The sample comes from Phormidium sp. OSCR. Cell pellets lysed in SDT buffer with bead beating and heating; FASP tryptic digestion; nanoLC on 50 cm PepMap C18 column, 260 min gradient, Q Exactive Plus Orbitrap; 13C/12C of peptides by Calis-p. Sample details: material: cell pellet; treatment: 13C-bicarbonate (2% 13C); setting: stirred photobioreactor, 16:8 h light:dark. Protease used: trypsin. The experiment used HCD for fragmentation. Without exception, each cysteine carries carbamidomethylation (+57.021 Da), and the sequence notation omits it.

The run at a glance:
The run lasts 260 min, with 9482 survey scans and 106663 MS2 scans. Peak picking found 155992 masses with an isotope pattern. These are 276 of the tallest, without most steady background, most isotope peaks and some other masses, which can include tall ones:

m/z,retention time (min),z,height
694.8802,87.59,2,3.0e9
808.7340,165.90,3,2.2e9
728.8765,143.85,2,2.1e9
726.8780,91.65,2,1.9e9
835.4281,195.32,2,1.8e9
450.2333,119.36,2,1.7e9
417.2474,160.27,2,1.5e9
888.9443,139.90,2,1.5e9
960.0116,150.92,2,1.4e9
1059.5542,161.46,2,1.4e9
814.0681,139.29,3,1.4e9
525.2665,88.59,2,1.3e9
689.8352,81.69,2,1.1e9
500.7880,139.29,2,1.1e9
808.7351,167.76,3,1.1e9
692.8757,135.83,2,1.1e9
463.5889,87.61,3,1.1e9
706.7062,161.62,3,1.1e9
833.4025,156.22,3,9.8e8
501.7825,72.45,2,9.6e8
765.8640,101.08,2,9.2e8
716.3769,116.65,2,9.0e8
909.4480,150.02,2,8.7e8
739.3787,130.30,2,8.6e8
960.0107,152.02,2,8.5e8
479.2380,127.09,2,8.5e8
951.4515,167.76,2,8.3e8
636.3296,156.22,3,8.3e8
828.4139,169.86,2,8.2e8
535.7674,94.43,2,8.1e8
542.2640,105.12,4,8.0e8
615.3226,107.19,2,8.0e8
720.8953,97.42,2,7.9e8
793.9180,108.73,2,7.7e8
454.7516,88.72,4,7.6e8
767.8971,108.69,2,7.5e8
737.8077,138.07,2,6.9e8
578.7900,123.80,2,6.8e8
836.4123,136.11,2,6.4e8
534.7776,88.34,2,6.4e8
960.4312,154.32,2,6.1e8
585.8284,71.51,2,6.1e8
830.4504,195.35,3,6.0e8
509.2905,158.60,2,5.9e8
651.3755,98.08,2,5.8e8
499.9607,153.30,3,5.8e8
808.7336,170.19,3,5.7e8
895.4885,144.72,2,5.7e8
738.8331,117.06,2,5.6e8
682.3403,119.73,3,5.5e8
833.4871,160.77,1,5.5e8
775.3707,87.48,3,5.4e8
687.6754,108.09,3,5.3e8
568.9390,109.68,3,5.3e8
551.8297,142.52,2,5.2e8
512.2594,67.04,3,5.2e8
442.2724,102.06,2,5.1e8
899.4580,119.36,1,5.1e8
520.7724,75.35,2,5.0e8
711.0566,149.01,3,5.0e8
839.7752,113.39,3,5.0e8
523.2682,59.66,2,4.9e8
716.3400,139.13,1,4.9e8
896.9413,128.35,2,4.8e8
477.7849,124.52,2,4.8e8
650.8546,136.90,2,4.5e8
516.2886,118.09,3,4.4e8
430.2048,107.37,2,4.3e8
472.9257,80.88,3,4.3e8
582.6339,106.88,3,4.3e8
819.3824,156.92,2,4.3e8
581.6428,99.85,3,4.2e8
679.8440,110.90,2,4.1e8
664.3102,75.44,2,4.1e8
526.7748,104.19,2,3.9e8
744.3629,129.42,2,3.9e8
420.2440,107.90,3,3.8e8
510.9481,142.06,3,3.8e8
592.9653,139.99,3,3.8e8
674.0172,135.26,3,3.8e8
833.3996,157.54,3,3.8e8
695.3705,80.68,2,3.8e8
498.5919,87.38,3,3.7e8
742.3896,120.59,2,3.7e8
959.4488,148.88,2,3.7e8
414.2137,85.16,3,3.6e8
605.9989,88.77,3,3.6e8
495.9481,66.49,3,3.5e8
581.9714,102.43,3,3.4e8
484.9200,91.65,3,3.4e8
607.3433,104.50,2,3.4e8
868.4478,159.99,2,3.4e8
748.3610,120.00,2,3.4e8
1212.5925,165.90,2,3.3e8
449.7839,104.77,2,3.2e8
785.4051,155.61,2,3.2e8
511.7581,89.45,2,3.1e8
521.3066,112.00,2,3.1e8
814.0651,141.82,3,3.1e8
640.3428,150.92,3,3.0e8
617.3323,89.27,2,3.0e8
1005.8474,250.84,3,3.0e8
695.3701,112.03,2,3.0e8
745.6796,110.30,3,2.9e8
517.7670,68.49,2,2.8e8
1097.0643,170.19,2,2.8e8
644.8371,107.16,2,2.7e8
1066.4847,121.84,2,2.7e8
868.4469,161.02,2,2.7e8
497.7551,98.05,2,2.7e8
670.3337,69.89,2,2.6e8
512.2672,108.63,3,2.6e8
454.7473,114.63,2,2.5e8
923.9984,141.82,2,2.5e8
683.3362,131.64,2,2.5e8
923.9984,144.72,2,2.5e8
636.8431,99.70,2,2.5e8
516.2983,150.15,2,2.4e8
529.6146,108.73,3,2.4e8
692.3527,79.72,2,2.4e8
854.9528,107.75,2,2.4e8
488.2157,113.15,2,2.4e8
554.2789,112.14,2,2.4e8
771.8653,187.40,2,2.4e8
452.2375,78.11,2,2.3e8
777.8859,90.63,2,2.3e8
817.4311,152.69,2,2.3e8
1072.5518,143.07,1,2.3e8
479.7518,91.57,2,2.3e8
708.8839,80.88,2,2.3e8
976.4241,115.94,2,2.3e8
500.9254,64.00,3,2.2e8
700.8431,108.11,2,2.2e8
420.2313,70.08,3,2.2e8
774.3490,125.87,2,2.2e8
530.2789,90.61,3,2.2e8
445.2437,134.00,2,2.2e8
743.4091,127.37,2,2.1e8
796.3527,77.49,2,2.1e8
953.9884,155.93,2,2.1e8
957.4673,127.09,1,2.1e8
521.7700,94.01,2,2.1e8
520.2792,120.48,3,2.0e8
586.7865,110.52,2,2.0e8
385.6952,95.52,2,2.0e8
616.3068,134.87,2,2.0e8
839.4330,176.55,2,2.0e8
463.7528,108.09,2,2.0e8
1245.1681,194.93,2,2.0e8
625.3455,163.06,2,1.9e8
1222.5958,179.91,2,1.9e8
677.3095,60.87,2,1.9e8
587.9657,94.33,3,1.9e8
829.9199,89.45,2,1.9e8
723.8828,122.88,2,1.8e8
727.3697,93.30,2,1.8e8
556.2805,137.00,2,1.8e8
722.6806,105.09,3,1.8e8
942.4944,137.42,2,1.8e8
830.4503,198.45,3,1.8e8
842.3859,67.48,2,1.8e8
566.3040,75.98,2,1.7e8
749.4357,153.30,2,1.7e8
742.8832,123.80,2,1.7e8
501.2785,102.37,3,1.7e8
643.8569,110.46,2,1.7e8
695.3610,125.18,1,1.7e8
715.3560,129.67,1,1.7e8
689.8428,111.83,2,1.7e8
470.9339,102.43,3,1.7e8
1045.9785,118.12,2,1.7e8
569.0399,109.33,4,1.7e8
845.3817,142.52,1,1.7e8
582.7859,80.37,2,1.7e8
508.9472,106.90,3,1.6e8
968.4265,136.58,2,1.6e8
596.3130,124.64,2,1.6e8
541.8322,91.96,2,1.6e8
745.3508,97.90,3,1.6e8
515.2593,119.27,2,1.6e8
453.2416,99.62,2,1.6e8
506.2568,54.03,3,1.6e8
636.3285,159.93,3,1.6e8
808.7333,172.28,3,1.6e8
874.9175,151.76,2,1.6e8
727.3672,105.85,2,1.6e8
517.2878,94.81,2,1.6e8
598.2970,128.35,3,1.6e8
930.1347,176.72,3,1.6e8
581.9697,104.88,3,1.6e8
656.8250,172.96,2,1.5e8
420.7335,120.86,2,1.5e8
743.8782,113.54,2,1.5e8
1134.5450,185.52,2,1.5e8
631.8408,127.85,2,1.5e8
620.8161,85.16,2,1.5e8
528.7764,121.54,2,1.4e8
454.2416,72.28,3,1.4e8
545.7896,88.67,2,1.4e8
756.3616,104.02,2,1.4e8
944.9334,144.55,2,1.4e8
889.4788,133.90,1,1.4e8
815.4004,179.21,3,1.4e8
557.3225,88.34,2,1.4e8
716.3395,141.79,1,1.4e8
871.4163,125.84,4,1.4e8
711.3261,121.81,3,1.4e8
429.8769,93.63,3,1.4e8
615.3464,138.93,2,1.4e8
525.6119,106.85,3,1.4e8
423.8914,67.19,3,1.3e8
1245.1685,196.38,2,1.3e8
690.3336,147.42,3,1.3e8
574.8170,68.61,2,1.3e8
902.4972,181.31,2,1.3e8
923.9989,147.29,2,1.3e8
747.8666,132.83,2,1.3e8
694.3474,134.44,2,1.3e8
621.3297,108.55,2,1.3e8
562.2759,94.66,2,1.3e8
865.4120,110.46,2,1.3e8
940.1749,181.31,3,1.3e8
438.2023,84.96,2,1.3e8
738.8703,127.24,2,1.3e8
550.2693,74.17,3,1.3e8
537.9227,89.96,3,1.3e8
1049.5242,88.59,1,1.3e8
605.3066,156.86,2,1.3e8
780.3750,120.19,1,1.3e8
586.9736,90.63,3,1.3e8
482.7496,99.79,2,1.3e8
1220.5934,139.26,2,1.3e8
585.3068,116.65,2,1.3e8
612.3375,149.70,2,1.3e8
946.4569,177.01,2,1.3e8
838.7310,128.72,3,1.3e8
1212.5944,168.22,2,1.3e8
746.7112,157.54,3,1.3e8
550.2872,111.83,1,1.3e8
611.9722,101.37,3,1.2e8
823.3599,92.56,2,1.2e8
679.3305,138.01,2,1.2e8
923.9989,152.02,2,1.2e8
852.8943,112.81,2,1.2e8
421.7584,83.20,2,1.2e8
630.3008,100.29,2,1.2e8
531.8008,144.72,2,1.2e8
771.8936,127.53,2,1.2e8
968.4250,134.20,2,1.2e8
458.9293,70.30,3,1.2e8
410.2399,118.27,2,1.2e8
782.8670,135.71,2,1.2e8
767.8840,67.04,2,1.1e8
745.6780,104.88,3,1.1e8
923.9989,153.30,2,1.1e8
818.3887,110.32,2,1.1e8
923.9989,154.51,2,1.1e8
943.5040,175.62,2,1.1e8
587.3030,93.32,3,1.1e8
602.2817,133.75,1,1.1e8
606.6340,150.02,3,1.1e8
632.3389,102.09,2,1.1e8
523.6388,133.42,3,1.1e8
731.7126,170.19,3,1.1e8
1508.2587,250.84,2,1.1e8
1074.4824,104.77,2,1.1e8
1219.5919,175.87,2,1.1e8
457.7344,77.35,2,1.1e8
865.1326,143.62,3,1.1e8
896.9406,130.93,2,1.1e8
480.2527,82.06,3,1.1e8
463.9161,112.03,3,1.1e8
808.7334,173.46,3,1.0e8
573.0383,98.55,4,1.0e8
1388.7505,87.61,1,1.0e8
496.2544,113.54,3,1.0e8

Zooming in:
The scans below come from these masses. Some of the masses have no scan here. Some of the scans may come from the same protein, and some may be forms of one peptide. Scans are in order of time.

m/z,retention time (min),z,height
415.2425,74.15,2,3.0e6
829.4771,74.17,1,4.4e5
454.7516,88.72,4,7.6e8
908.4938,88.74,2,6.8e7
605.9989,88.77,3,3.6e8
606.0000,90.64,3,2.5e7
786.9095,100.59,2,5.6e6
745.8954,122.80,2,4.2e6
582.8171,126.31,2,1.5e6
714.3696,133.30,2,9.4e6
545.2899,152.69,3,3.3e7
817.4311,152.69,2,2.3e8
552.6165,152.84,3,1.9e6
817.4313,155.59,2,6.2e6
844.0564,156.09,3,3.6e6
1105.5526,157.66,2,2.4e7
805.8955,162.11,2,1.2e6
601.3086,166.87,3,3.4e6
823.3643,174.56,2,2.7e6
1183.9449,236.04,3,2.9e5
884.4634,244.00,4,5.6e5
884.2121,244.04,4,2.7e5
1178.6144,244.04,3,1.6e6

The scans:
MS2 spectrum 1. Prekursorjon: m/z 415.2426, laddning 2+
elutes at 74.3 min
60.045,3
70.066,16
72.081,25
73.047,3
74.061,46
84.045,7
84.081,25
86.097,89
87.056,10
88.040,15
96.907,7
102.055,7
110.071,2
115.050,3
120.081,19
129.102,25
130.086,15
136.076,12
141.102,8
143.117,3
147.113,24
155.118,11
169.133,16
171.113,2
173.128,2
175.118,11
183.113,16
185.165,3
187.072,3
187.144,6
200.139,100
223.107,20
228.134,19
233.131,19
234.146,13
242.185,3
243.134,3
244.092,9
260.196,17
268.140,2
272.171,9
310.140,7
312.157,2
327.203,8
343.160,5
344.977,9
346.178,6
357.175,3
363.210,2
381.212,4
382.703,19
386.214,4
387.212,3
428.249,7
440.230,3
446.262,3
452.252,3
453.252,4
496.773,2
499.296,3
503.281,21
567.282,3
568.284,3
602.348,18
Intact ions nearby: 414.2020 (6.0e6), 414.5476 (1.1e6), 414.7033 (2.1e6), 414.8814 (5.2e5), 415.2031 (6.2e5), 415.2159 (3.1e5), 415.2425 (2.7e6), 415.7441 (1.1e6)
Putative peptide: NLVGGELK - 0.95
Ion assignments:
| m/z | ion |
|---|---|
| 147.113 | y1 |
| 260.196 | y2 |
| 446.262 | y4 |
| 503.281 | y5 |
| 602.348 | y6 |
| 228.134 | b2 |
| 327.203 | b3 |
| 129.102 | y1-18 |
| 130.086 | y1-17 |
| 242.185 | y2-18 |
| 428.249 | y4-18 |
| 87.056 | a1 |
| 200.139 | a2 |
| 115.050 | int. GG |
| 187.072 | int. GE |
| 243.134 | int. EL |
| 244.092 | int. GGE |
| 343.160 | int. VGGE |
| 357.175 | int. GGEL |
| 72.081 | Imm-V |
| 84.045 | Imm-E-18 |
| 84.081 | Imm-K-17 |
| 86.097 | Imm-L/I |
| 102.055 | Imm-E |

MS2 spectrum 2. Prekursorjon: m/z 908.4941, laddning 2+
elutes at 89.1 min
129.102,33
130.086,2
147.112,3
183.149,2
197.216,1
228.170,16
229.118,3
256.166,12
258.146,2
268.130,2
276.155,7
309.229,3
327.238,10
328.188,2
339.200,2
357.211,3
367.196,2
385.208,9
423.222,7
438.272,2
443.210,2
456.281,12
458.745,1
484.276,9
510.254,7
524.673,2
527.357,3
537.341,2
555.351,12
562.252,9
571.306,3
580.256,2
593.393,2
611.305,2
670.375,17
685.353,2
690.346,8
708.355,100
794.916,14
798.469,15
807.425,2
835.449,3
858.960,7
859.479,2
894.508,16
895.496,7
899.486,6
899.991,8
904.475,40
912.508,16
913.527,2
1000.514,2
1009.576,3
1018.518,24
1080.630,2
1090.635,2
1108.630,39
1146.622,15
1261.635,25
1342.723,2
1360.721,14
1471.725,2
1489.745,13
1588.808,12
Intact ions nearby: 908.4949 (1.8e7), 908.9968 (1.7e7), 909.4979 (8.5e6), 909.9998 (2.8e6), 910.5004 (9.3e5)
Putative peptide: VKVEVDKNPVPTSFEK - 0.99
Ion assignments:
| m/z | ion |
|---|---|
| 147.112 | y1 |
| 276.155 | y2 |
| 423.222 | y3 |
| 510.254 | y4 |
| 611.305 | y5 |
| 708.355 | y6 |
| 807.425 | y7 |
| 904.475 | y8 |
| 1018.518 | y9 |
| 1146.622 | y10 |
| 1261.635 | y11 |
| 1360.721 | y12 |
| 1489.745 | y13 |
| 1588.808 | y14 |
| 794.916 | y14^2+ |
| 858.960 | y15^2+ |
| 228.170 | b2 |
| 327.238 | b3 |
| 456.281 | b4 |
| 555.351 | b5 |
| 670.375 | b6 |
| 798.469 | b7 |
| 912.508 | b8 |
| 1009.576 | b9 |
| 1108.630 | b10 |
| 835.449 | b15^2+ |
| 129.102 | y1-18 |
| 130.086 | y1-17 |
| 258.146 | y2-18 |
| 690.346 | y6-18 |
| 1000.514 | y9-18 |
| 1471.725 | y13-18 |
| 309.229 | b3-18 |
| 438.272 | b4-18 |
| 537.341 | b5-18 |
| 894.508 | b8-18 |
| 895.496 | b8-17 |
| 1090.635 | b10-18 |
| 527.357 | a5 |
| 899.486 | precursor-18^2+ |
| 899.991 | precursor-17^2+ |
| 229.118 | int. VE |
| 328.188 | int. VEV |
| 339.200 | int. KVE-18 |
| 357.211 | int. KVE |
| 385.208 | int. VPTS |
| 443.210 | int. VEVD |
| 562.252 | int. PTSFE |

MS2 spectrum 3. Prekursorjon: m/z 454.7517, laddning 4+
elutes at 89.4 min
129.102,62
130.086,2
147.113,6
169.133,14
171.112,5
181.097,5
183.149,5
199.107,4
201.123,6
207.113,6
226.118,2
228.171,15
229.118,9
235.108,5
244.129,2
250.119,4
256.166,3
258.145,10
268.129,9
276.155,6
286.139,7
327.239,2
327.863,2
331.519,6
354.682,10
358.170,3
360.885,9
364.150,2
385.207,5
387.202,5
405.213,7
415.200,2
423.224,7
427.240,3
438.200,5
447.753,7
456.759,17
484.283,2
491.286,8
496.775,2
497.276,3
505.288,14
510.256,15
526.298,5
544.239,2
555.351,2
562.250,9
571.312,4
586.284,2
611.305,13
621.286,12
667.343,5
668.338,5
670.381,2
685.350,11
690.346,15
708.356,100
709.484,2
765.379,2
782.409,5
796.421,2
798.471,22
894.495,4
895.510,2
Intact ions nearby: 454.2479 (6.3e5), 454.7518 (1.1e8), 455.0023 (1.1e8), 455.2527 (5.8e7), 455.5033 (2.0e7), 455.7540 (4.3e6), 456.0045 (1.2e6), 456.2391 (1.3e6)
The same neutral mass as scan 2, at another charge and at about the same time. The peaks in common include that scan's b6, b7, y1, y2, y3, y4, y5 and y6.
Putative peptide: VKVEVDKNPVPTSFEK - 0.99
Ion assignments:
| m/z | ion |
|---|---|
| 147.113 | y1 |
| 276.155 | y2 |
| 423.224 | y3 |
| 510.256 | y4 |
| 611.305 | y5 |
| 708.356 | y6 |
| 354.682 | y6^2+ |
| 228.171 | b2 |
| 327.239 | b3 |
| 555.351 | b5 |
| 670.381 | b6 |
| 798.471 | b7 |
| 456.759 | b8^2+ |
| 505.288 | b9^2+ |
| 129.102 | y1-18 |
| 130.086 | y1-17 |
| 258.145 | y2-18 |
| 405.213 | y3-18 |
| 690.346 | y6-18 |
| 447.753 | b8-18^2+ |
| 496.775 | b9-17^2+ |
| 171.112 | int. PT-28 |
| 181.097 | int. PT-18 |
| 199.107 | int. PT |
| 201.123 | int. VE-28 |
| 207.113 | int. SF-28 |
| 229.118 | int. VE |
| 235.108 | int. SF |
| 244.129 | int. DK |
| 268.129 | int. PTS-18 |
| 286.139 | int. PTS |
| 358.170 | int. DKN |
| 364.150 | int. SFE |
| 385.207 | int. VPTS |
| 562.250 | int. PTSFE |
| 497.276 | b9-17^2+ isotope |

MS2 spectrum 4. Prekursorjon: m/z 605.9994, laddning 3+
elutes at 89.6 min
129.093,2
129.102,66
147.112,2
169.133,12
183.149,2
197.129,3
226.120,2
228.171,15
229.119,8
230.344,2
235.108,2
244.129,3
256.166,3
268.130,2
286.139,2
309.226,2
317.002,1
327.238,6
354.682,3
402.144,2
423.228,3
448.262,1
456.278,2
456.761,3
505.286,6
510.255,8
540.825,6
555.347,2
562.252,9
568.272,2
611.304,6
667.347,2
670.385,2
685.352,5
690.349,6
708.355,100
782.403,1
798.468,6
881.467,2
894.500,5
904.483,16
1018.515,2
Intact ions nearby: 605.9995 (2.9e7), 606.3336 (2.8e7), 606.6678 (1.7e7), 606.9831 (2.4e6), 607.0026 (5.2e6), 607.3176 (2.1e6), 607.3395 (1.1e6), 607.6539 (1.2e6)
The same neutral mass as scan 3, at another charge and at about the same time. Recurring here: scan 3's b8^2+, b9^2+, y1, y3, y4, y5, y6 and y6^2+.
Putative peptide: VKVEVDKNPVPTSFEK - 0.99
Ion assignments:
| m/z | ion |
|---|---|
| 147.112 | y1 |
| 423.228 | y3 |
| 510.255 | y4 |
| 611.304 | y5 |
| 708.355 | y6 |
| 354.682 | y6^2+ |
| 904.483 | y8 |
| 1018.515 | y9 |
| 228.171 | b2 |
| 327.238 | b3 |
| 456.278 | b4 |
| 555.347 | b5 |
| 670.385 | b6 |
| 798.468 | b7 |
| 456.761 | b8^2+ |
| 505.286 | b9^2+ |
| 129.102 | y1-18 |
| 690.349 | y6-18 |
| 309.226 | b3-18 |
| 894.500 | b8-18 |
| 169.133 | int. PV-28 |
| 197.129 | int. PV |
| 229.119 | int. VE |
| 235.108 | int. SF |
| 244.129 | int. DK |
| 268.130 | int. PTS-18 |
| 286.139 | int. PTS |
| 562.252 | int. PTSFE |

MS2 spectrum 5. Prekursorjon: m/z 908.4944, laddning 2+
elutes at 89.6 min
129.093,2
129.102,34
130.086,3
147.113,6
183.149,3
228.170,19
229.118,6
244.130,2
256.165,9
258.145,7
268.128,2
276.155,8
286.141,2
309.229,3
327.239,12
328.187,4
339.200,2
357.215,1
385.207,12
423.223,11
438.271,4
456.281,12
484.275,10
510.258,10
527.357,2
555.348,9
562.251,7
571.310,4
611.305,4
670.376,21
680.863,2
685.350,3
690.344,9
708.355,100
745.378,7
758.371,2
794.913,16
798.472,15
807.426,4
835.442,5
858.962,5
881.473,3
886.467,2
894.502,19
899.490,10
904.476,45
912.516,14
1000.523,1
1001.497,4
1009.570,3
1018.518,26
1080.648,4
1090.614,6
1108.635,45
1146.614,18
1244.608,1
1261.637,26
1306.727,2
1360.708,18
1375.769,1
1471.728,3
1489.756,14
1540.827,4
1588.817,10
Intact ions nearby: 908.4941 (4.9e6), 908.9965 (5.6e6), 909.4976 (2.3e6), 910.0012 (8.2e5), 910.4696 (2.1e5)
The same precursor as scan 2. Recurring here: scan 2's y9, y10, y11, y12, y13, y14, y14^2+ and y15^2+.
Putative peptide: VKVEVDKNPVPTSFEK - 0.99
Ion assignments:
| m/z | ion |
|---|---|
| 147.113 | y1 |
| 276.155 | y2 |
| 423.223 | y3 |
| 510.258 | y4 |
| 611.305 | y5 |
| 708.355 | y6 |
| 807.426 | y7 |
| 904.476 | y8 |
| 1018.518 | y9 |
| 1146.614 | y10 |
| 1261.637 | y11 |
| 1360.708 | y12 |
| 680.863 | y12^2+ |
| 1489.756 | y13 |
| 745.378 | y13^2+ |
| 1588.817 | y14 |
| 794.913 | y14^2+ |
| 858.962 | y15^2+ |
| 228.170 | b2 |
| 327.239 | b3 |
| 456.281 | b4 |
| 555.348 | b5 |
| 670.376 | b6 |
| 798.472 | b7 |
| 912.516 | b8 |
| 1009.570 | b9 |
| 1108.635 | b10 |
| 1306.727 | b12 |
| 1540.827 | b14 |
| 835.442 | b15^2+ |
| 129.102 | y1-18 |
| 130.086 | y1-17 |
| 258.145 | y2-18 |
| 690.344 | y6-18 |
| 886.467 | y8-18 |
| 1001.497 | y9-17 |
| 1244.608 | y11-17 |
| 1471.728 | y13-18 |
| 309.229 | b3-18 |
| 438.271 | b4-18 |
| 894.502 | b8-18 |
| 527.357 | a5 |
| 899.490 | precursor-18^2+ |
| 229.118 | int. VE |
| 244.130 | int. DK |
| 268.128 | int. PTS-18 |
| 286.141 | int. PTS |
| 328.187 | int. VEV |
| 339.200 | int. KVE-18 |
| 357.215 | int. KVE |
| 385.207 | int. VPTS |
| 562.251 | int. PTSFE |

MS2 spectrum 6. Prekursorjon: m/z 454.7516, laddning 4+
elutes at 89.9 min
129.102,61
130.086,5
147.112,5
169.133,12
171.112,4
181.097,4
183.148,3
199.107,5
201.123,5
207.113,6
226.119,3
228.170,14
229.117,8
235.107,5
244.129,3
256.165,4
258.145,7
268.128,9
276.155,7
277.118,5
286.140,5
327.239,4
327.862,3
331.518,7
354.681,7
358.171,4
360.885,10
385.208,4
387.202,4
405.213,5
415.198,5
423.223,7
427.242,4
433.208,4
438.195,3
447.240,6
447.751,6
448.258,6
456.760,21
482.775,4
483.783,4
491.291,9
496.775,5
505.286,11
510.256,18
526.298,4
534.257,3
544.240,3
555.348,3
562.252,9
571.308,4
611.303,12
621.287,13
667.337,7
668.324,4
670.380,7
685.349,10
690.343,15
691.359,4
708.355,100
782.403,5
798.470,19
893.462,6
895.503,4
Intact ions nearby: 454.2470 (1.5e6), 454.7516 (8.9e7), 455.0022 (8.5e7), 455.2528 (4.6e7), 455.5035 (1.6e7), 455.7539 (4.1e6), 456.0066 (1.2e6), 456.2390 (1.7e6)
Same precursor as scan 3. The peaks in common include that scan's b9^2+, y1, y2, y3, y4, y5, y6 and y6^2+.
Putative peptide: VKVEVDKNPVPTSFEK - 0.99
Ion assignments:
| m/z | ion |
|---|---|
| 147.112 | y1 |
| 276.155 | y2 |
| 423.223 | y3 |
| 510.256 | y4 |
| 611.303 | y5 |
| 708.355 | y6 |
| 354.681 | y6^2+ |
| 228.170 | b2 |
| 327.239 | b3 |
| 555.348 | b5 |
| 670.380 | b6 |
| 798.470 | b7 |
| 456.760 | b8^2+ |
| 505.286 | b9^2+ |
| 129.102 | y1-18 |
| 130.086 | y1-17 |
| 258.145 | y2-18 |
| 405.213 | y3-18 |
| 690.343 | y6-18 |
| 447.751 | b8-18^2+ |
| 496.775 | b9-17^2+ |
| 171.112 | int. PT-28 |
| 181.097 | int. PT-18 |
| 199.107 | int. PT |
| 201.123 | int. VE-28 |
| 207.113 | int. SF-28 |
| 229.117 | int. VE |
| 235.107 | int. SF |
| 244.129 | int. DK |
| 268.128 | int. PTS-18 |
| 277.118 | int. FE |
| 286.140 | int. PTS |
| 358.171 | int. DKN |
| 385.208 | int. VPTS |
| 433.208 | int. PTSF |
| 562.252 | int. PTSFE |

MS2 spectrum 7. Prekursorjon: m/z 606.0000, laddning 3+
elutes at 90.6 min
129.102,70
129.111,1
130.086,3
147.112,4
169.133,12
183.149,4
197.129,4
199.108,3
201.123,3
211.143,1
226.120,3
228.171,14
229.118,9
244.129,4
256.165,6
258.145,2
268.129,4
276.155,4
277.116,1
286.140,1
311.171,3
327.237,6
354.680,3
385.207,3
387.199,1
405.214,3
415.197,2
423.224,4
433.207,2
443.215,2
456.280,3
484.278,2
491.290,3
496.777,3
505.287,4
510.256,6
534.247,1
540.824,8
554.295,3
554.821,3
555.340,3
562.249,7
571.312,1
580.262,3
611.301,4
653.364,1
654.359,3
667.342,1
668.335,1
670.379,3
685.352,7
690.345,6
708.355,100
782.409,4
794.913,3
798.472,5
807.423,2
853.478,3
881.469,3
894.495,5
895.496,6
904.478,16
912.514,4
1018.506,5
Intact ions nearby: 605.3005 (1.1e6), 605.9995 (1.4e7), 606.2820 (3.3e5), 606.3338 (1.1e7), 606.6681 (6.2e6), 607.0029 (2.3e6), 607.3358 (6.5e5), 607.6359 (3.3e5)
The same neutral mass as scan 3, at another charge. Recurring here: scan 3's b9^2+, y1, y2, y3, y4, y5, y6 and y6^2+.
Putative peptide: VKVEVDKNPVPTSFEK - 0.99
Ion assignments:
| m/z | ion |
|---|---|
| 147.112 | y1 |
| 276.155 | y2 |
| 423.224 | y3 |
| 510.256 | y4 |
| 611.301 | y5 |
| 708.355 | y6 |
| 354.680 | y6^2+ |
| 807.423 | y7 |
| 904.478 | y8 |
| 794.913 | y14^2+ |
| 228.171 | b2 |
| 327.237 | b3 |
| 456.280 | b4 |
| 670.379 | b6 |
| 798.472 | b7 |
| 912.514 | b8 |
| 505.287 | b9^2+ |
| 554.821 | b10^2+ |
| 129.102 | y1-18 |
| 130.086 | y1-17 |
| 258.145 | y2-18 |
| 405.214 | y3-18 |
| 690.345 | y6-18 |
| 211.143 | b2-17 |
| 894.495 | b8-18 |
| 895.496 | b8-17 |
| 496.777 | b9-17^2+ |
| 169.133 | int. PV-28 |
| 197.129 | int. PV |
| 199.108 | int. PT |
| 201.123 | int. VE-28 |
| 229.118 | int. VE |
| 244.129 | int. DK |
| 268.129 | int. PTS-18 |
| 277.116 | int. FE |
| 286.140 | int. PTS |
| 311.171 | int. NPV |
| 385.207 | int. VPTS |
| 433.207 | int. PTSF |
| 443.215 | int. VEVD |
| 562.249 | int. PTSFE |

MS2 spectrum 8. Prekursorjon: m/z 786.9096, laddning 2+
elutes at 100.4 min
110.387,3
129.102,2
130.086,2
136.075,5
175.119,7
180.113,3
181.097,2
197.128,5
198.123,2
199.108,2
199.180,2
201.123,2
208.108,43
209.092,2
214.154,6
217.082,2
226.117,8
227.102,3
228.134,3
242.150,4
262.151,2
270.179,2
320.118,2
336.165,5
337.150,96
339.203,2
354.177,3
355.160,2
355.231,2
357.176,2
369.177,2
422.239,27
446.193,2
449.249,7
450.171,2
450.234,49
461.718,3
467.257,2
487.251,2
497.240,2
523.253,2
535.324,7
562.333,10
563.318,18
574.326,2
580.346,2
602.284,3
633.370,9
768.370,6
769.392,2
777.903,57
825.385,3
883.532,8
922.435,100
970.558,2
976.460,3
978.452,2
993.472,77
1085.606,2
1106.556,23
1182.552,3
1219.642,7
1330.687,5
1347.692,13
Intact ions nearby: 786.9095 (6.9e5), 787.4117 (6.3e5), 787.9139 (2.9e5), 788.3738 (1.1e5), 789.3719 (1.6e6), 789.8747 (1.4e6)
Putative peptide: QPQLIAPGGNAYTSR - 0.99
Ion assignments:
| m/z | ion |
|---|---|
| 175.119 | y1 |
| 262.151 | y2 |
| 768.370 | y7 |
| 825.385 | y8 |
| 922.435 | y9 |
| 461.718 | y9^2+ |
| 993.472 | y10 |
| 497.240 | y10^2+ |
| 1106.556 | y11 |
| 1219.642 | y12 |
| 1347.692 | y13 |
| 226.117 | b2 |
| 354.177 | b3 |
| 467.257 | b4 |
| 580.346 | b5 |
| 976.460 | y10-17 |
| 1330.687 | y13-17 |
| 208.108 | b2-18 |
| 209.092 | b2-17 |
| 336.165 | b3-18 |
| 337.150 | b3-17 |
| 449.249 | b4-18 |
| 450.234 | b4-17 |
| 562.333 | b5-18 |
| 563.318 | b5-17 |
| 633.370 | b6-18 |
| 198.123 | a2 |
| 777.903 | precursor-18^2+ |
| 214.154 | int. QL-28 |
| 242.150 | int. QL |
| 339.203 | int. PQL |
| 355.231 | int. QLI |
| 136.075 | Imm-Y |

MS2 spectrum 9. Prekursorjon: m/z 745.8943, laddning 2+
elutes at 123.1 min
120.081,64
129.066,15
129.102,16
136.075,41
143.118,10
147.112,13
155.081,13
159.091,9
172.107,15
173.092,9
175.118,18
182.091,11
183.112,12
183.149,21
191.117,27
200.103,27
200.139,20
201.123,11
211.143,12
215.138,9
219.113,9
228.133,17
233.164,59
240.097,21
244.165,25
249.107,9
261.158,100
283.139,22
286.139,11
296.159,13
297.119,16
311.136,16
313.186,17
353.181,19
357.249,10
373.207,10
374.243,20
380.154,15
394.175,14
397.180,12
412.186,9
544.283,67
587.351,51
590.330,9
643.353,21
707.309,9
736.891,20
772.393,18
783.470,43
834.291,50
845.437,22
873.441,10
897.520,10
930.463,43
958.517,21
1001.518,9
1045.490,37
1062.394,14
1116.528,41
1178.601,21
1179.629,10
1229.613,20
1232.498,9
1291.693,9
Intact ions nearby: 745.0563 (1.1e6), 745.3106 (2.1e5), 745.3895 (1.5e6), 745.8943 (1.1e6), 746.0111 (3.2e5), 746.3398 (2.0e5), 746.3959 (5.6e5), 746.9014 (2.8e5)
Putative peptide: QAIGYLNTTGDLPK - 0.99
Ion assignments:
| m/z | ion |
|---|---|
| 147.112 | y1 |
| 244.165 | y2 |
| 357.249 | y3 |
| 845.437 | y8 |
| 958.517 | y9 |
| 1178.601 | y11 |
| 1291.693 | y12 |
| 200.103 | b2 |
| 313.186 | b3 |
| 129.102 | y1-18 |
| 182.091 | b2-18 |
| 296.159 | b3-17 |
| 353.181 | b4-17 |
| 1116.528 | b11-18 |
| 1229.613 | b12-18 |
| 172.107 | a2 |
| 736.891 | precursor-18^2+ |
| 286.139 | int. GDL |
| 136.075 | Imm-Y |

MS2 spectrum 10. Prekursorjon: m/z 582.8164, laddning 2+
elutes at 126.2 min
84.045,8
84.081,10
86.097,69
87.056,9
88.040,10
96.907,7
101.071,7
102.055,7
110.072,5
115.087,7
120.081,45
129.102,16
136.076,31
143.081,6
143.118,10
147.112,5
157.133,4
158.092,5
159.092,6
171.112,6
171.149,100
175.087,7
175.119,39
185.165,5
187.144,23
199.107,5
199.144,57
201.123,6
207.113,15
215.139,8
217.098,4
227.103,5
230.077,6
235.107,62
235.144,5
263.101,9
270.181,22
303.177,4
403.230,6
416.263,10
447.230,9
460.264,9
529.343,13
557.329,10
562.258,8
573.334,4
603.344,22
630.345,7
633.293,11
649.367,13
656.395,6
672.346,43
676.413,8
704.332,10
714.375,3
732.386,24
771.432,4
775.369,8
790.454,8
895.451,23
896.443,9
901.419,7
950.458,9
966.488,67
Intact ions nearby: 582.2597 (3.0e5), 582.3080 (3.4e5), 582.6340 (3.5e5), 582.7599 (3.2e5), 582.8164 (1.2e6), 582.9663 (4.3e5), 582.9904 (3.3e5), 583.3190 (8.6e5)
Putative peptide: VVAYESLLDR - 0.99
Ion assignments:
| m/z | ion |
|---|---|
| 175.119 | y1 |
| 403.230 | y3 |
| 603.344 | y5 |
| 732.386 | y6 |
| 895.451 | y7 |
| 966.488 | y8 |
| 199.144 | b2 |
| 270.181 | b3 |
| 158.092 | y1-17 |
| 714.375 | y6-18 |
| 171.149 | a2 |
| 143.118 | int. VA-28 |
| 171.112 | int. VA |
| 201.123 | int. SL |
| 207.113 | int. AY-28 |
| 235.107 | int. AY |
| 84.045 | Imm-E-18 |
| 86.097 | Imm-L/I |
| 88.040 | Imm-D |
| 102.055 | Imm-E |
| 136.076 | Imm-Y |

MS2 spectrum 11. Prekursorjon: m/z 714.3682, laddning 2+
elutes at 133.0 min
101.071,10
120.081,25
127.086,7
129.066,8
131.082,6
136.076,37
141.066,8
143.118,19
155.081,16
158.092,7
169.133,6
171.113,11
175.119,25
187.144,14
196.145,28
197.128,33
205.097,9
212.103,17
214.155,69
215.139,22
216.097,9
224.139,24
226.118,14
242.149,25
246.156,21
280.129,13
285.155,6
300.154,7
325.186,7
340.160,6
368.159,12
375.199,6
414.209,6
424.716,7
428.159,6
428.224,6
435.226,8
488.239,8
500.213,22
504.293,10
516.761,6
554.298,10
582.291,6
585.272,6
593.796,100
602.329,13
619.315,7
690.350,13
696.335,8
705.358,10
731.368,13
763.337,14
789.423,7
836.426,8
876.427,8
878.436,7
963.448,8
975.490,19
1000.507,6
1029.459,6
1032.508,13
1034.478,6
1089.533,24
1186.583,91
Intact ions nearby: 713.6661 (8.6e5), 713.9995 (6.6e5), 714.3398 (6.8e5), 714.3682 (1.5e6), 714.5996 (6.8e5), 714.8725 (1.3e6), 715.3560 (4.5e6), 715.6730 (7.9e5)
Putative peptide: QLPGGPFENLEAR - 0.99
Ion assignments:
| m/z | ion |
|---|---|
| 175.119 | y1 |
| 246.156 | y2 |
| 375.199 | y3 |
| 602.329 | y5 |
| 731.368 | y6 |
| 878.436 | y7 |
| 975.490 | y8 |
| 1032.508 | y9 |
| 516.761 | y9^2+ |
| 1089.533 | y10 |
| 1186.583 | y11 |
| 593.796 | y11^2+ |
| 242.149 | b2 |
| 158.092 | y1-17 |
| 224.139 | b2-18 |
| 101.071 | a1 |
| 214.155 | a2 |
| 705.358 | precursor-18^2+ |
| 127.086 | int. PG-28 |
| 155.081 | int. PG |
| 212.103 | int. PGG |
| 325.186 | int. LPGG |
| 120.081 | Imm-F |

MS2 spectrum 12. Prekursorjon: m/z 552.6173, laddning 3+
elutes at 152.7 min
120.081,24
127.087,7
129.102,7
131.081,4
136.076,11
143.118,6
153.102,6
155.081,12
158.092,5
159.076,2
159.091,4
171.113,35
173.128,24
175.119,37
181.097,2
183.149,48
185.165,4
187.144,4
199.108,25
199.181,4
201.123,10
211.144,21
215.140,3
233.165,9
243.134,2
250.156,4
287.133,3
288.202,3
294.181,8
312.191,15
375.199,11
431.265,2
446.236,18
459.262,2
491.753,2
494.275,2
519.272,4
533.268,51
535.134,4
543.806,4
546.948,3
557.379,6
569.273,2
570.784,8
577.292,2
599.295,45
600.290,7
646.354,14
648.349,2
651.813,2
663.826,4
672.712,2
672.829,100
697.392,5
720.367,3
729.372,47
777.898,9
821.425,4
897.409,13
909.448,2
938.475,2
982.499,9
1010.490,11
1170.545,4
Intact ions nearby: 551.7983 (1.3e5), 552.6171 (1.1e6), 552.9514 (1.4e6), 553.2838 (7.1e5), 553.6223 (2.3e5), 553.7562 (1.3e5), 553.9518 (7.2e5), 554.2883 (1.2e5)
Putative peptide: no reliable match

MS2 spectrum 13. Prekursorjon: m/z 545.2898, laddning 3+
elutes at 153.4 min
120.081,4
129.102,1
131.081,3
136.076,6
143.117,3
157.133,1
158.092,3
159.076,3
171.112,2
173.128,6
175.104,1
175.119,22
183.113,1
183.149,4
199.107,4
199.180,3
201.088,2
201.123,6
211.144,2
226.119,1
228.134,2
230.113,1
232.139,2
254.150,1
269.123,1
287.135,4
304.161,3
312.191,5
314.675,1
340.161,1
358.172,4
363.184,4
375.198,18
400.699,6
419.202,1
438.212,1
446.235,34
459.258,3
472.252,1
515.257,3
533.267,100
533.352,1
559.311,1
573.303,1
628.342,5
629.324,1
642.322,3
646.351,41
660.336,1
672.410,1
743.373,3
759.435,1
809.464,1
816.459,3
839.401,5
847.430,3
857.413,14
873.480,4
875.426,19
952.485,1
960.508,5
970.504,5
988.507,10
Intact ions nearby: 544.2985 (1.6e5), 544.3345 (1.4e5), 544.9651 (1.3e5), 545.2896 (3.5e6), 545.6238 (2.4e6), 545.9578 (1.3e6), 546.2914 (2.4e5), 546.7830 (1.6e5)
Putative peptide: TPIFGGSTGGLLSAAER - 0.99
Ion assignments:
| m/z | ion |
|---|---|
| 175.119 | y1 |
| 304.161 | y2 |
| 375.198 | y3 |
| 446.235 | y4 |
| 533.267 | y5 |
| 646.351 | y6 |
| 759.435 | y7 |
| 816.459 | y8 |
| 873.480 | y9 |
| 199.107 | b2 |
| 312.191 | b3 |
| 459.258 | b4 |
| 573.303 | b6 |
| 660.336 | b7 |
| 875.426 | b10 |
| 988.507 | b11 |
| 158.092 | y1-17 |
| 287.135 | y2-17 |
| 358.172 | y3-17 |
| 515.257 | y5-18 |
| 628.342 | y6-18 |
| 629.324 | y6-17 |
| 314.675 | y6-18^2+ |
| 642.322 | b7-18 |
| 743.373 | b8-18 |
| 857.413 | b10-18 |
| 970.504 | b11-18 |
| 171.112 | a2 |
| 847.430 | a10 |
| 960.508 | a11 |
| 131.081 | int. TG-28 |
| 159.076 | int. TG |
| 173.128 | int. LS-28 |
| 183.113 | int. LS-18 |
| 183.149 | int. PI-28 |
| 201.088 | int. AE |
| 201.123 | int. LS |
| 211.144 | int. PI |
| 228.134 | int. GGL |
| 230.113 | int. SAA |
| 472.252 | int. PIFGG |
| 120.081 | Imm-F |

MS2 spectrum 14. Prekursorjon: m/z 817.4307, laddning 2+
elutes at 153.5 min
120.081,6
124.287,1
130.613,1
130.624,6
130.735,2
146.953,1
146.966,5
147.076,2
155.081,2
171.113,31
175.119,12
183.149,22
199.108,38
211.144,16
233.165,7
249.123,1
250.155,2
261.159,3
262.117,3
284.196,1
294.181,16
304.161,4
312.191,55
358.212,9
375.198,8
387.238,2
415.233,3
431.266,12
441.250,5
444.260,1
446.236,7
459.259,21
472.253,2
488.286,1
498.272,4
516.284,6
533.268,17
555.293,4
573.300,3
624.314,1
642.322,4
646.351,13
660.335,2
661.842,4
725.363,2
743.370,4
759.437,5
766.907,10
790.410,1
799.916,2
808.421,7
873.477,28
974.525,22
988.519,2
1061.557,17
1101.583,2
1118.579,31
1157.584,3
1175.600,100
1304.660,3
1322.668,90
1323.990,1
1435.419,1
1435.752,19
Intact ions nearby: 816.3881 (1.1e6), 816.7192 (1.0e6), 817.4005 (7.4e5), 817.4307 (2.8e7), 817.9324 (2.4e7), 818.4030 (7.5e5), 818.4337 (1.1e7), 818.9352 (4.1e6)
The same neutral mass as scan 13, at another charge and at about the same time. The peaks in common include that scan's y1, y2, y3, y4, y5, y6, y7 and y9.
Putative peptide: TPIFGGSTGGLLSAAER - 0.99
Ion assignments:
| m/z | ion |
|---|---|
| 175.119 | y1 |
| 304.161 | y2 |
| 375.198 | y3 |
| 446.236 | y4 |
| 533.268 | y5 |
| 646.351 | y6 |
| 759.437 | y7 |
| 873.477 | y9 |
| 974.525 | y10 |
| 1061.557 | y11 |
| 1118.579 | y12 |
| 1175.600 | y13 |
| 1322.668 | y14 |
| 661.842 | y14^2+ |
| 1435.752 | y15 |
| 766.907 | y16^2+ |
| 199.108 | b2 |
| 312.191 | b3 |
| 459.259 | b4 |
| 516.284 | b5 |
| 573.300 | b6 |
| 660.335 | b7 |
| 1101.583 | b12 |
| 1157.584 | y13-18 |
| 1304.660 | y14-18 |
| 294.181 | b3-18 |
| 441.250 | b4-18 |
| 498.272 | b5-18 |
| 555.293 | b6-18 |
| 642.322 | b7-18 |
| 743.370 | b8-18 |
| 171.113 | a2 |
| 284.196 | a3 |
| 431.266 | a4 |
| 488.286 | a5 |
| 808.421 | precursor-18^2+ |
| 183.149 | int. PI-28 |
| 211.144 | int. PI |
| 233.165 | int. IF-28 |
| 261.159 | int. IF |
| 262.117 | int. FGG |
| 358.212 | int. PIF |
| 415.233 | int. PIFG |
| 472.253 | int. PIFGG |
| 120.081 | Imm-F |

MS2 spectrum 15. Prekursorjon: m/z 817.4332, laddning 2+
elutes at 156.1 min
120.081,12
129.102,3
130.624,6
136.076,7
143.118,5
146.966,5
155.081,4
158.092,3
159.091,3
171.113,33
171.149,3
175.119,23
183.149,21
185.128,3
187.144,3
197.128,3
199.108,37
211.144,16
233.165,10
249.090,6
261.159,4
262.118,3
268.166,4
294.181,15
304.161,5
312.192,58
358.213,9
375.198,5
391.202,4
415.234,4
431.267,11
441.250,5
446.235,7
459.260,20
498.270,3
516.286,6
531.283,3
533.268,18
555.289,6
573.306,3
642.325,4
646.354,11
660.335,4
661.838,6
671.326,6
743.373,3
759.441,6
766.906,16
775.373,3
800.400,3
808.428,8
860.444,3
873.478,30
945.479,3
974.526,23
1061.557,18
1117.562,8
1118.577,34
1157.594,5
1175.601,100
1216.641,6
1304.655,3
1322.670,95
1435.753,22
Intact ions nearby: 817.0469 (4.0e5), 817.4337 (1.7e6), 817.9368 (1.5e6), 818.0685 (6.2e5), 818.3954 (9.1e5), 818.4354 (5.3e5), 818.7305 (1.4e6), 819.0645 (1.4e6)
The same neutral mass as scan 13, in a different charge state, but 3 min later. The peaks in common include scan 13's y1, y2, y3, y4, y5, y6, y7 and y9.
Putative peptide: TPIFGGSTGGLLSAAER - 0.99
Ion assignments:
| m/z | ion |
|---|---|
| 175.119 | y1 |
| 304.161 | y2 |
| 375.198 | y3 |
| 446.235 | y4 |
| 533.268 | y5 |
| 646.354 | y6 |
| 759.441 | y7 |
| 873.478 | y9 |
| 974.526 | y10 |
| 1061.557 | y11 |
| 531.283 | y11^2+ |
| 1118.577 | y12 |
| 1175.601 | y13 |
| 1322.670 | y14 |
| 661.838 | y14^2+ |
| 1435.753 | y15 |
| 766.906 | y16^2+ |
| 199.108 | b2 |
| 312.192 | b3 |
| 459.260 | b4 |
| 516.286 | b5 |
| 573.306 | b6 |
| 660.335 | b7 |
| 158.092 | y1-17 |
| 1157.594 | y13-18 |
| 1304.655 | y14-18 |
| 294.181 | b3-18 |
| 441.250 | b4-18 |
| 498.270 | b5-18 |
| 555.289 | b6-18 |
| 642.325 | b7-18 |
| 743.373 | b8-18 |
| 800.400 | b9-18 |
| 171.113 | a2 |
| 431.267 | a4 |
| 808.428 | precursor-18^2+ |
| 183.149 | int. PI-28 |
| 211.144 | int. PI |
| 233.165 | int. IF-28 |
| 261.159 | int. IF |
| 262.118 | int. FGG |
| 358.213 | int. PIF |
| 415.234 | int. PIFG |
| 120.081 | Imm-F |

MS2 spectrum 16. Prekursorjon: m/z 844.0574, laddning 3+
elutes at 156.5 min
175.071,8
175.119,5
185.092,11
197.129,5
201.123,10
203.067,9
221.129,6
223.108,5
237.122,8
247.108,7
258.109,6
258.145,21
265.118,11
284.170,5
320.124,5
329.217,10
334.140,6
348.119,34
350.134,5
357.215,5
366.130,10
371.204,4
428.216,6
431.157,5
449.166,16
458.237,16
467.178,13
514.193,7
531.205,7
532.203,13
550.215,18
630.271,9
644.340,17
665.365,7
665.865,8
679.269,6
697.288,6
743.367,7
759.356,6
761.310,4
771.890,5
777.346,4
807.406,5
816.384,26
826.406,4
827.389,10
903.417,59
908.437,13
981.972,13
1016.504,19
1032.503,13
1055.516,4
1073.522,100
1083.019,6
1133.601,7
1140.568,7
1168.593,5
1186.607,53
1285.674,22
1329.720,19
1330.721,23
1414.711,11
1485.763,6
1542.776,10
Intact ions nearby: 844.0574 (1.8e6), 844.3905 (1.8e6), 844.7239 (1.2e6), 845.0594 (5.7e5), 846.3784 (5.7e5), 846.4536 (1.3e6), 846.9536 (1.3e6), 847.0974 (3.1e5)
Putative peptide: DSYTTFSDAGAEVIGISGDSVSSHK - 0.99
Ion assignments:
| m/z | ion |
|---|---|
| 284.170 | y2 |
| 371.204 | y3 |
| 458.237 | y4 |
| 644.340 | y6 |
| 759.356 | y7 |
| 816.384 | y8 |
| 903.417 | y9 |
| 1016.504 | y10 |
| 1073.522 | y11 |
| 1186.607 | y12 |
| 1285.674 | y13 |
| 1414.711 | y14 |
| 1485.763 | y15 |
| 1542.776 | y16 |
| 771.890 | y16^2+ |
| 807.406 | y17^2+ |
| 908.437 | y19^2+ |
| 981.972 | y20^2+ |
| 1032.503 | y21^2+ |
| 1083.019 | y22^2+ |
| 203.067 | b2 |
| 366.130 | b3 |
| 467.178 | b4 |
| 1055.516 | y11-18 |
| 1168.593 | y12-18 |
| 348.119 | b3-18 |
| 449.166 | b4-18 |
| 550.215 | b5-18 |
| 697.288 | b6-18 |
| 175.071 | a2 |
| 201.123 | int. IS |
| 237.122 | int. YT-28 |
| 247.108 | int. YT-18 |
| 258.109 | int. GAE |
| 258.145 | int. GIS |
| 265.118 | int. YT |
| 350.134 | int. FSD |

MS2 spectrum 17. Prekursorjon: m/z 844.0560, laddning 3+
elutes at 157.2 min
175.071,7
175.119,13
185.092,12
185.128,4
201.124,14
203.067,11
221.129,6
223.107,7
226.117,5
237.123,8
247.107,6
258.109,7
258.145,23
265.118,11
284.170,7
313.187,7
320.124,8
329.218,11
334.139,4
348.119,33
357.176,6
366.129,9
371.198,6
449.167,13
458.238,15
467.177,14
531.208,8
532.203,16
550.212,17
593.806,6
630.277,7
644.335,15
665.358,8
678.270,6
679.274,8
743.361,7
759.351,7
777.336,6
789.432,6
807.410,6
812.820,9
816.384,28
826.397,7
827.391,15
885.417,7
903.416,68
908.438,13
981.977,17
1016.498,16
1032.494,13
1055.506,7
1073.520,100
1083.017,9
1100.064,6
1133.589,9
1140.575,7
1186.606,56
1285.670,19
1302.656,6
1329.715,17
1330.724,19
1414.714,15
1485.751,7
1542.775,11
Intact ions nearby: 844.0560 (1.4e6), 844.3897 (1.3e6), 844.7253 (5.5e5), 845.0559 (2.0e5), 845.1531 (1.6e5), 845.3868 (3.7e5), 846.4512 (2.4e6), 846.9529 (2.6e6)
The same precursor as scan 16. Recurring here: that scan's y14, y15, y16, y17^2+, y19^2+, y20^2+, y21^2+ and y22^2+.
Putative peptide: DSYTTFSDAGAEVIGISGDSVSSHK - 0.99
Ion assignments:
| m/z | ion |
|---|---|
| 284.170 | y2 |
| 458.238 | y4 |
| 644.335 | y6 |
| 816.384 | y8 |
| 903.416 | y9 |
| 1016.498 | y10 |
| 1073.520 | y11 |
| 1186.606 | y12 |
| 593.806 | y12^2+ |
| 1285.670 | y13 |
| 1414.714 | y14 |
| 1485.751 | y15 |
| 1542.775 | y16 |
| 807.410 | y17^2+ |
| 908.438 | y19^2+ |
| 981.977 | y20^2+ |
| 1032.494 | y21^2+ |
| 1083.017 | y22^2+ |
| 203.067 | b2 |
| 366.129 | b3 |
| 467.177 | b4 |
| 1055.506 | y11-18 |
| 348.119 | b3-18 |
| 449.167 | b4-18 |
| 550.212 | b5-18 |
| 175.071 | a2 |
| 201.124 | int. IS |
| 237.123 | int. YT-28 |
| 247.107 | int. YT-18 |
| 258.109 | int. GAE |
| 258.145 | int. GIS |
| 265.118 | int. YT |
| 357.176 | int. GAEV |

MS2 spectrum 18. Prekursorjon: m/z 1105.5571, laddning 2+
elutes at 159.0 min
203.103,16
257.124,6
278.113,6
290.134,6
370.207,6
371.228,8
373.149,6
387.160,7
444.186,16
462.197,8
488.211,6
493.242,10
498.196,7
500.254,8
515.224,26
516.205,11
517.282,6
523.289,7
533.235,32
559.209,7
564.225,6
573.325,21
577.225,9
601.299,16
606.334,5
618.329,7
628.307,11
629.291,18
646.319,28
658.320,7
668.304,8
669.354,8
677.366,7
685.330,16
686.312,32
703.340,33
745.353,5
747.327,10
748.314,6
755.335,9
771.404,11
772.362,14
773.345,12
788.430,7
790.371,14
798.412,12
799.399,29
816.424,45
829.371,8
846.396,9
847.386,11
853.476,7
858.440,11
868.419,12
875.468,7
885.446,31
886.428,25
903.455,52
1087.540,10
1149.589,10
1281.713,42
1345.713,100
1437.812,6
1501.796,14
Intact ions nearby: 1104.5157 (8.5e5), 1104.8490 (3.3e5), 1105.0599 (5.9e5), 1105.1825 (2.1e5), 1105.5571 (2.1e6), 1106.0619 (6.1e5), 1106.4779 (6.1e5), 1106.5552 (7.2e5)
Putative peptide: no reliable match

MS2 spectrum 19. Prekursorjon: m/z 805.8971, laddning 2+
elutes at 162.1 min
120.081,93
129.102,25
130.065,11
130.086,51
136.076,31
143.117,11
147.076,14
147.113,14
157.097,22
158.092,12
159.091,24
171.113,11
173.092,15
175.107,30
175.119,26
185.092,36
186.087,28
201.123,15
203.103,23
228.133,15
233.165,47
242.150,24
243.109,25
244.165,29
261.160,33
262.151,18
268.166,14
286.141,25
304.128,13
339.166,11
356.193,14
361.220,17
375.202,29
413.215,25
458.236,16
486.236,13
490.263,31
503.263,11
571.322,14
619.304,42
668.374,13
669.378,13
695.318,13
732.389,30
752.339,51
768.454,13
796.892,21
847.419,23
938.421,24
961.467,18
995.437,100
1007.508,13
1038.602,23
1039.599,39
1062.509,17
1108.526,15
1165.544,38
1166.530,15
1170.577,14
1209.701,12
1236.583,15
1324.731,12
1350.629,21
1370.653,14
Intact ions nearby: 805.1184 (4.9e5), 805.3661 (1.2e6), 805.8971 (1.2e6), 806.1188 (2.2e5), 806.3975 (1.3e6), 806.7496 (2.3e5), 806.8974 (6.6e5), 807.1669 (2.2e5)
Putative peptide: FLNAGIGWGGSCFPK - 0.90
Ion assignments:
| m/z | ion |
|---|---|
| 147.113 | y1 |
| 244.165 | y2 |
| 695.318 | y6 |
| 752.339 | y7 |
| 938.421 | y8 |
| 995.437 | y9 |
| 1108.526 | y10 |
| 1165.544 | y11 |
| 1236.583 | y12 |
| 1350.629 | y13 |
| 261.160 | b2 |
| 375.202 | b3 |
| 503.263 | b5 |
| 129.102 | y1-18 |
| 130.086 | y1-17 |
| 486.236 | b5-17 |
| 233.165 | a2 |
| 796.892 | precursor-18^2+ |
| 143.117 | int. GI-28 |
| 158.092 | int. NA-28 |
| 171.113 | int. GI |
| 186.087 | int. NA |
| 228.133 | int. LN |
| 242.150 | int. AGI |
| 243.109 | int. NAG |
| 356.193 | int. LNAG |
| 120.081 | Imm-F |
| 159.091 | Imm-W |

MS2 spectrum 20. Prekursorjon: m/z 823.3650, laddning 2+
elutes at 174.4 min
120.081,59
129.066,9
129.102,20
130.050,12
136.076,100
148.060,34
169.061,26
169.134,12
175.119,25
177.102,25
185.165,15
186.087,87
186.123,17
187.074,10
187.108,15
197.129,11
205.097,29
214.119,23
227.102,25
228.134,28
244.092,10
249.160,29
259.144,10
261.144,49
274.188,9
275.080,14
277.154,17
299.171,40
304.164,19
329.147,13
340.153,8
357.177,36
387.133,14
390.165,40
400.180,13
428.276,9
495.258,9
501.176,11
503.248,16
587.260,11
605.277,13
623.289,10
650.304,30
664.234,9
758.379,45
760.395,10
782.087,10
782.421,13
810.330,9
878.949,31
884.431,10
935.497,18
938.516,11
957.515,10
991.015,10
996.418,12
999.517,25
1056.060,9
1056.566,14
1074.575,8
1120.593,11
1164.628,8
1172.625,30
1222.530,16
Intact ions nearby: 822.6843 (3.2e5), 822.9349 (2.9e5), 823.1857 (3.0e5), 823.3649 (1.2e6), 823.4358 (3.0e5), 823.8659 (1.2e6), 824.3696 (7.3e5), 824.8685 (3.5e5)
Putative peptide: GFVSTMVNCPEYIE - 0.99
Ion assignments:
| m/z | ion |
|---|---|
| 148.060 | y1 |
| 261.144 | y2 |
| 650.304 | y5 |
| 810.330 | y6 |
| 205.097 | b2 |
| 304.164 | b3 |
| 623.289 | b6 |
| 996.418 | b9 |
| 1222.530 | b11 |
| 130.050 | y1-18 |
| 605.277 | b6-18 |
| 177.102 | a2 |
| 387.133 | int. CPE |
| 390.165 | int. PEY |
| 501.176 | int. NCPE |
| 503.248 | int. PEYI |
| 120.081 | Imm-F |
| 136.076 | Imm-Y |

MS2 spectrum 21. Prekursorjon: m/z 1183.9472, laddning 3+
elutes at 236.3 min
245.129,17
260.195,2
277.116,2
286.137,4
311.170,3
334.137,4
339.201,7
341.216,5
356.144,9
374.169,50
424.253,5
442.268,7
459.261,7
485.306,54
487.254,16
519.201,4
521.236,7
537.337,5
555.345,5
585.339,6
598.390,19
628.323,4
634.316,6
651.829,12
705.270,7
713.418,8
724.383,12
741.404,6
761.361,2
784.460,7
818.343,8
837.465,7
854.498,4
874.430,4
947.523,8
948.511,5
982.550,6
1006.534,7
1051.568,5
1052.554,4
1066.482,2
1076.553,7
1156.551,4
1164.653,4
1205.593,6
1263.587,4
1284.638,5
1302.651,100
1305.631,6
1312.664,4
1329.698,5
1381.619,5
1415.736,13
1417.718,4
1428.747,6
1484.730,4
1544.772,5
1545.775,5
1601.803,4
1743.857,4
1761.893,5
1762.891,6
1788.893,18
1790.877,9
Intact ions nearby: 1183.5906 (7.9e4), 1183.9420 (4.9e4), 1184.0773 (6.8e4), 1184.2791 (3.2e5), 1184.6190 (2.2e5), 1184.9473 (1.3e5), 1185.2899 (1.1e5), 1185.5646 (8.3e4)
Putative peptide: ILNTLGELQSLM[+15.9949]VGEFPFEIPEEYADLPQLK - 0.90
Ion assignments:
| m/z | ion |
|---|---|
| 260.195 | y2 |
| 485.306 | y4 |
| 598.390 | y5 |
| 713.418 | y6 |
| 784.460 | y7 |
| 947.523 | y8 |
| 1076.553 | y9 |
| 1205.593 | y10 |
| 1302.651 | y11 |
| 651.829 | y11^2+ |
| 1415.736 | y12 |
| 1544.772 | y13 |
| 1788.893 | y15 |
| 1284.638 | y22^2+ |
| 341.216 | b3 |
| 442.268 | b4 |
| 555.345 | b5 |
| 741.404 | b7 |
| 854.498 | b8 |
| 982.550 | b9 |
| 1329.698 | b12 |
| 1428.747 | b13 |
| 1761.893 | b16 |
| 1545.775 | y27-18^2+ |
| 424.253 | b4-18 |
| 537.337 | b5-18 |
| 724.383 | b7-17 |
| 837.465 | b8-17 |
| 1051.568 | b10-18 |
| 1052.554 | b10-17 |
| 1164.653 | b11-18 |
| 1312.664 | b12-17 |
| 245.129 | int. FP |
| 277.116 | int. EF |
| 286.137 | int. VGE |
| 334.137 | int. GEF |
| 339.201 | int. LPQ |
| 356.144 | int. PEE |
| 374.169 | int. EFP |
| 487.254 | int. PFEI |
| 521.236 | int. EFPF |
| 705.270 | int. PEEYAD |
| 1762.891 | b16 isotope |

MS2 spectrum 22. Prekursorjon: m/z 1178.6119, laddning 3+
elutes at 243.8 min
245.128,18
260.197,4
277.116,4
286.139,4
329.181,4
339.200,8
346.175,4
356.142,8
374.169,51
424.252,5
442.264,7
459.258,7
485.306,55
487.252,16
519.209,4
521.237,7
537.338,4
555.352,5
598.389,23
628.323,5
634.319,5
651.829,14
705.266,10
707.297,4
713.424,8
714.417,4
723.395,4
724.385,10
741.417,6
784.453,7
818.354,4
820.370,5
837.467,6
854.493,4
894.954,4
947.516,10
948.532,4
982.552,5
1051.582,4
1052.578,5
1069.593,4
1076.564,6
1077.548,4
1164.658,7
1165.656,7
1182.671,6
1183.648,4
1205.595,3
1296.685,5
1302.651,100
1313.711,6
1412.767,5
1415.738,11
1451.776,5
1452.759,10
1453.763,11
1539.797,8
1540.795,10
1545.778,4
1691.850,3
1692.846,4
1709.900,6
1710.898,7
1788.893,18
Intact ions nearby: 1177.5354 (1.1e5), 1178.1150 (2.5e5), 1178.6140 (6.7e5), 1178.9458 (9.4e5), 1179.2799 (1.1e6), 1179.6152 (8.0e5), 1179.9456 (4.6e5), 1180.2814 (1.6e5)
Compared with scan 21, this peptide measures about 16.01 Da lighter. Shared peaks include scan 21's y7, y8, y9, y10, y11, y11^2+, y12 and y15. Shifted by that mass: that scan's b12 to 1313.711, b13 to 1412.767.
Putative peptide: ILNTLGELQSLMVGEFPFEIPEEYADLPQLK - 0.99
Ion assignments:
| m/z | ion |
|---|---|
| 260.197 | y2 |
| 485.306 | y4 |
| 598.389 | y5 |
| 713.424 | y6 |
| 784.453 | y7 |
| 947.516 | y8 |
| 1076.564 | y9 |
| 1205.595 | y10 |
| 1302.651 | y11 |
| 651.829 | y11^2+ |
| 1415.738 | y12 |
| 1691.850 | y14 |
| 1788.893 | y15 |
| 894.954 | y15^2+ |
| 442.264 | b4 |
| 555.352 | b5 |
| 741.417 | b7 |
| 854.493 | b8 |
| 982.552 | b9 |
| 1069.593 | b10 |
| 1182.671 | b11 |
| 1313.711 | b12 |
| 1412.767 | b13 |
| 424.252 | b4-18 |
| 537.338 | b5-18 |
| 723.395 | b7-18 |
| 724.385 | b7-17 |
| 837.467 | b8-17 |
| 1051.582 | b10-18 |
| 1164.658 | b11-18 |
| 1165.656 | b11-17 |
| 1296.685 | b12-17 |
| 1451.776 | b14-18 |
| 1452.759 | b14-17 |
| 245.128 | int. FP |
| 277.116 | int. EF |
| 286.139 | int. VGE |
| 329.181 | int. LNT |
| 339.200 | int. LPQ |
| 356.142 | int. PEE |
| 374.169 | int. EFP |
| 487.252 | int. PFEI |
| 519.209 | int. PEEY |
| 521.237 | int. EFPF |
| 705.266 | int. PEEYAD |
| 1052.578 | b10-18 isotope |
| 1453.763 | b14-17 isotope |
| 1692.846 | y14 isotope |

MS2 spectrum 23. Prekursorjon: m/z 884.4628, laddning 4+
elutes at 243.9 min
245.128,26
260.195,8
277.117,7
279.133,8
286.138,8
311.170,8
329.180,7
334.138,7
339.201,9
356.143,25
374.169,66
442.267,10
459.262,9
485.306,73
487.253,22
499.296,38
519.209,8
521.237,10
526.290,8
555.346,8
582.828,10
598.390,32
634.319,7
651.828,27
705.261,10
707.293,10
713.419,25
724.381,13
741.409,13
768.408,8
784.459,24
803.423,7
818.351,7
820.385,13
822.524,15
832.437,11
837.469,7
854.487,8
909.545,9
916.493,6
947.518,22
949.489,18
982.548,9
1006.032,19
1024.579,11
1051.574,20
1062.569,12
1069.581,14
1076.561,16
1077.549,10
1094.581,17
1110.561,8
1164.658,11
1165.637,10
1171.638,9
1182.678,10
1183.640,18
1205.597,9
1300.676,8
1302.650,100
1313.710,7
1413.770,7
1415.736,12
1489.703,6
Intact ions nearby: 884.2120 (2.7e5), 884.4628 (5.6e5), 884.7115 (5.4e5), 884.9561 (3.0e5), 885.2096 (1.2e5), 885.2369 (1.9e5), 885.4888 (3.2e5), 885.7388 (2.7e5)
Putative peptide: ILNTLGELQSLMVGEFPFEIPEEYADLPQLK with an M+1 precursor - 0.99
Ion assignments:
| m/z | ion |
|---|---|
| 260.195 | y2 |
| 485.306 | y4 |
| 598.390 | y5 |
| 713.419 | y6 |
| 784.459 | y7 |
| 947.518 | y8 |
| 1076.561 | y9 |
| 1205.597 | y10 |
| 1302.650 | y11 |
| 651.828 | y11^2+ |
| 1415.736 | y12 |
| 442.267 | b4 |
| 555.346 | b5 |
| 741.409 | b7 |
| 854.487 | b8 |
| 982.548 | b9 |
| 1069.581 | b10 |
| 1182.678 | b11 |
| 1313.710 | b12 |
| 724.381 | b7-17 |
| 837.469 | b8-17 |
| 1051.574 | b10-18 |
| 1164.658 | b11-18 |
| 1165.637 | b11-17 |
| 245.128 | int. FP |
| 277.117 | int. EF |
| 286.138 | int. VGE |
| 311.170 | int. LNT-18 |
| 329.180 | int. LNT |
| 334.138 | int. GEF |
| 339.201 | int. LPQ |
| 356.143 | int. PEE |
| 374.169 | int. EFP |
| 487.253 | int. PFEI |
| 519.209 | int. PEEY |
| 521.237 | int. EFPF |

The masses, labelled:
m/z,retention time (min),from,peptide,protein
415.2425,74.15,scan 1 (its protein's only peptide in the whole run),NLVGGELK,UPF0145 protein NIES30_21220 (A0A1U7J073) (rests on one peptide)
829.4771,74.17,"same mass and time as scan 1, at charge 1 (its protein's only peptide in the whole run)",NLVGGELK,UPF0145 protein NIES30_21220 (A0A1U7J073) (rests on one peptide)
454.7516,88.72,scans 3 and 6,VKVEVDKNPVPTSFEK,-
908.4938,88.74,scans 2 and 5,VKVEVDKNPVPTSFEK,-
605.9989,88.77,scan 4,VKVEVDKNPVPTSFEK,-
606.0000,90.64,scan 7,VKVEVDKNPVPTSFEK,-
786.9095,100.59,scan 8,QPQLIAPGGNAYTSR,-
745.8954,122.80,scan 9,QAIGYLNTTGDLPK,-
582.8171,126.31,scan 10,VVAYESLLDR,-
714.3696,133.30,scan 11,QLPGGPFENLEAR,-
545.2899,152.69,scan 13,TPIFGGSTGGLLSAAER,-
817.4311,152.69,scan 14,TPIFGGSTGGLLSAAER,-
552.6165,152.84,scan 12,unknown,-
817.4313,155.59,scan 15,TPIFGGSTGGLLSAAER,-
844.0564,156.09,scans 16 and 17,DSYTTFSDAGAEVIGISGDSVSSHK,-
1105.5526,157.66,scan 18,unknown,-
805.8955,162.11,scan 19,FLNAGIGWGGSCFPK,-
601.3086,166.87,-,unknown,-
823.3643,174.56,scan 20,GFVSTMVNCPEYIE,-
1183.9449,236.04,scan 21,ILNTLGELQSLM[+15.9949]VGEFPFEIPEEYADLPQLK,-
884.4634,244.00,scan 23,ILNTLGELQSLMVGEFPFEIPEEYADLPQLK with an M+1 precursor,-
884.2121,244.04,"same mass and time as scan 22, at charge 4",ILNTLGELQSLMVGEFPFEIPEEYADLPQLK,-
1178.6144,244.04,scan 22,ILNTLGELQSLMVGEFPFEIPEEYADLPQLK,-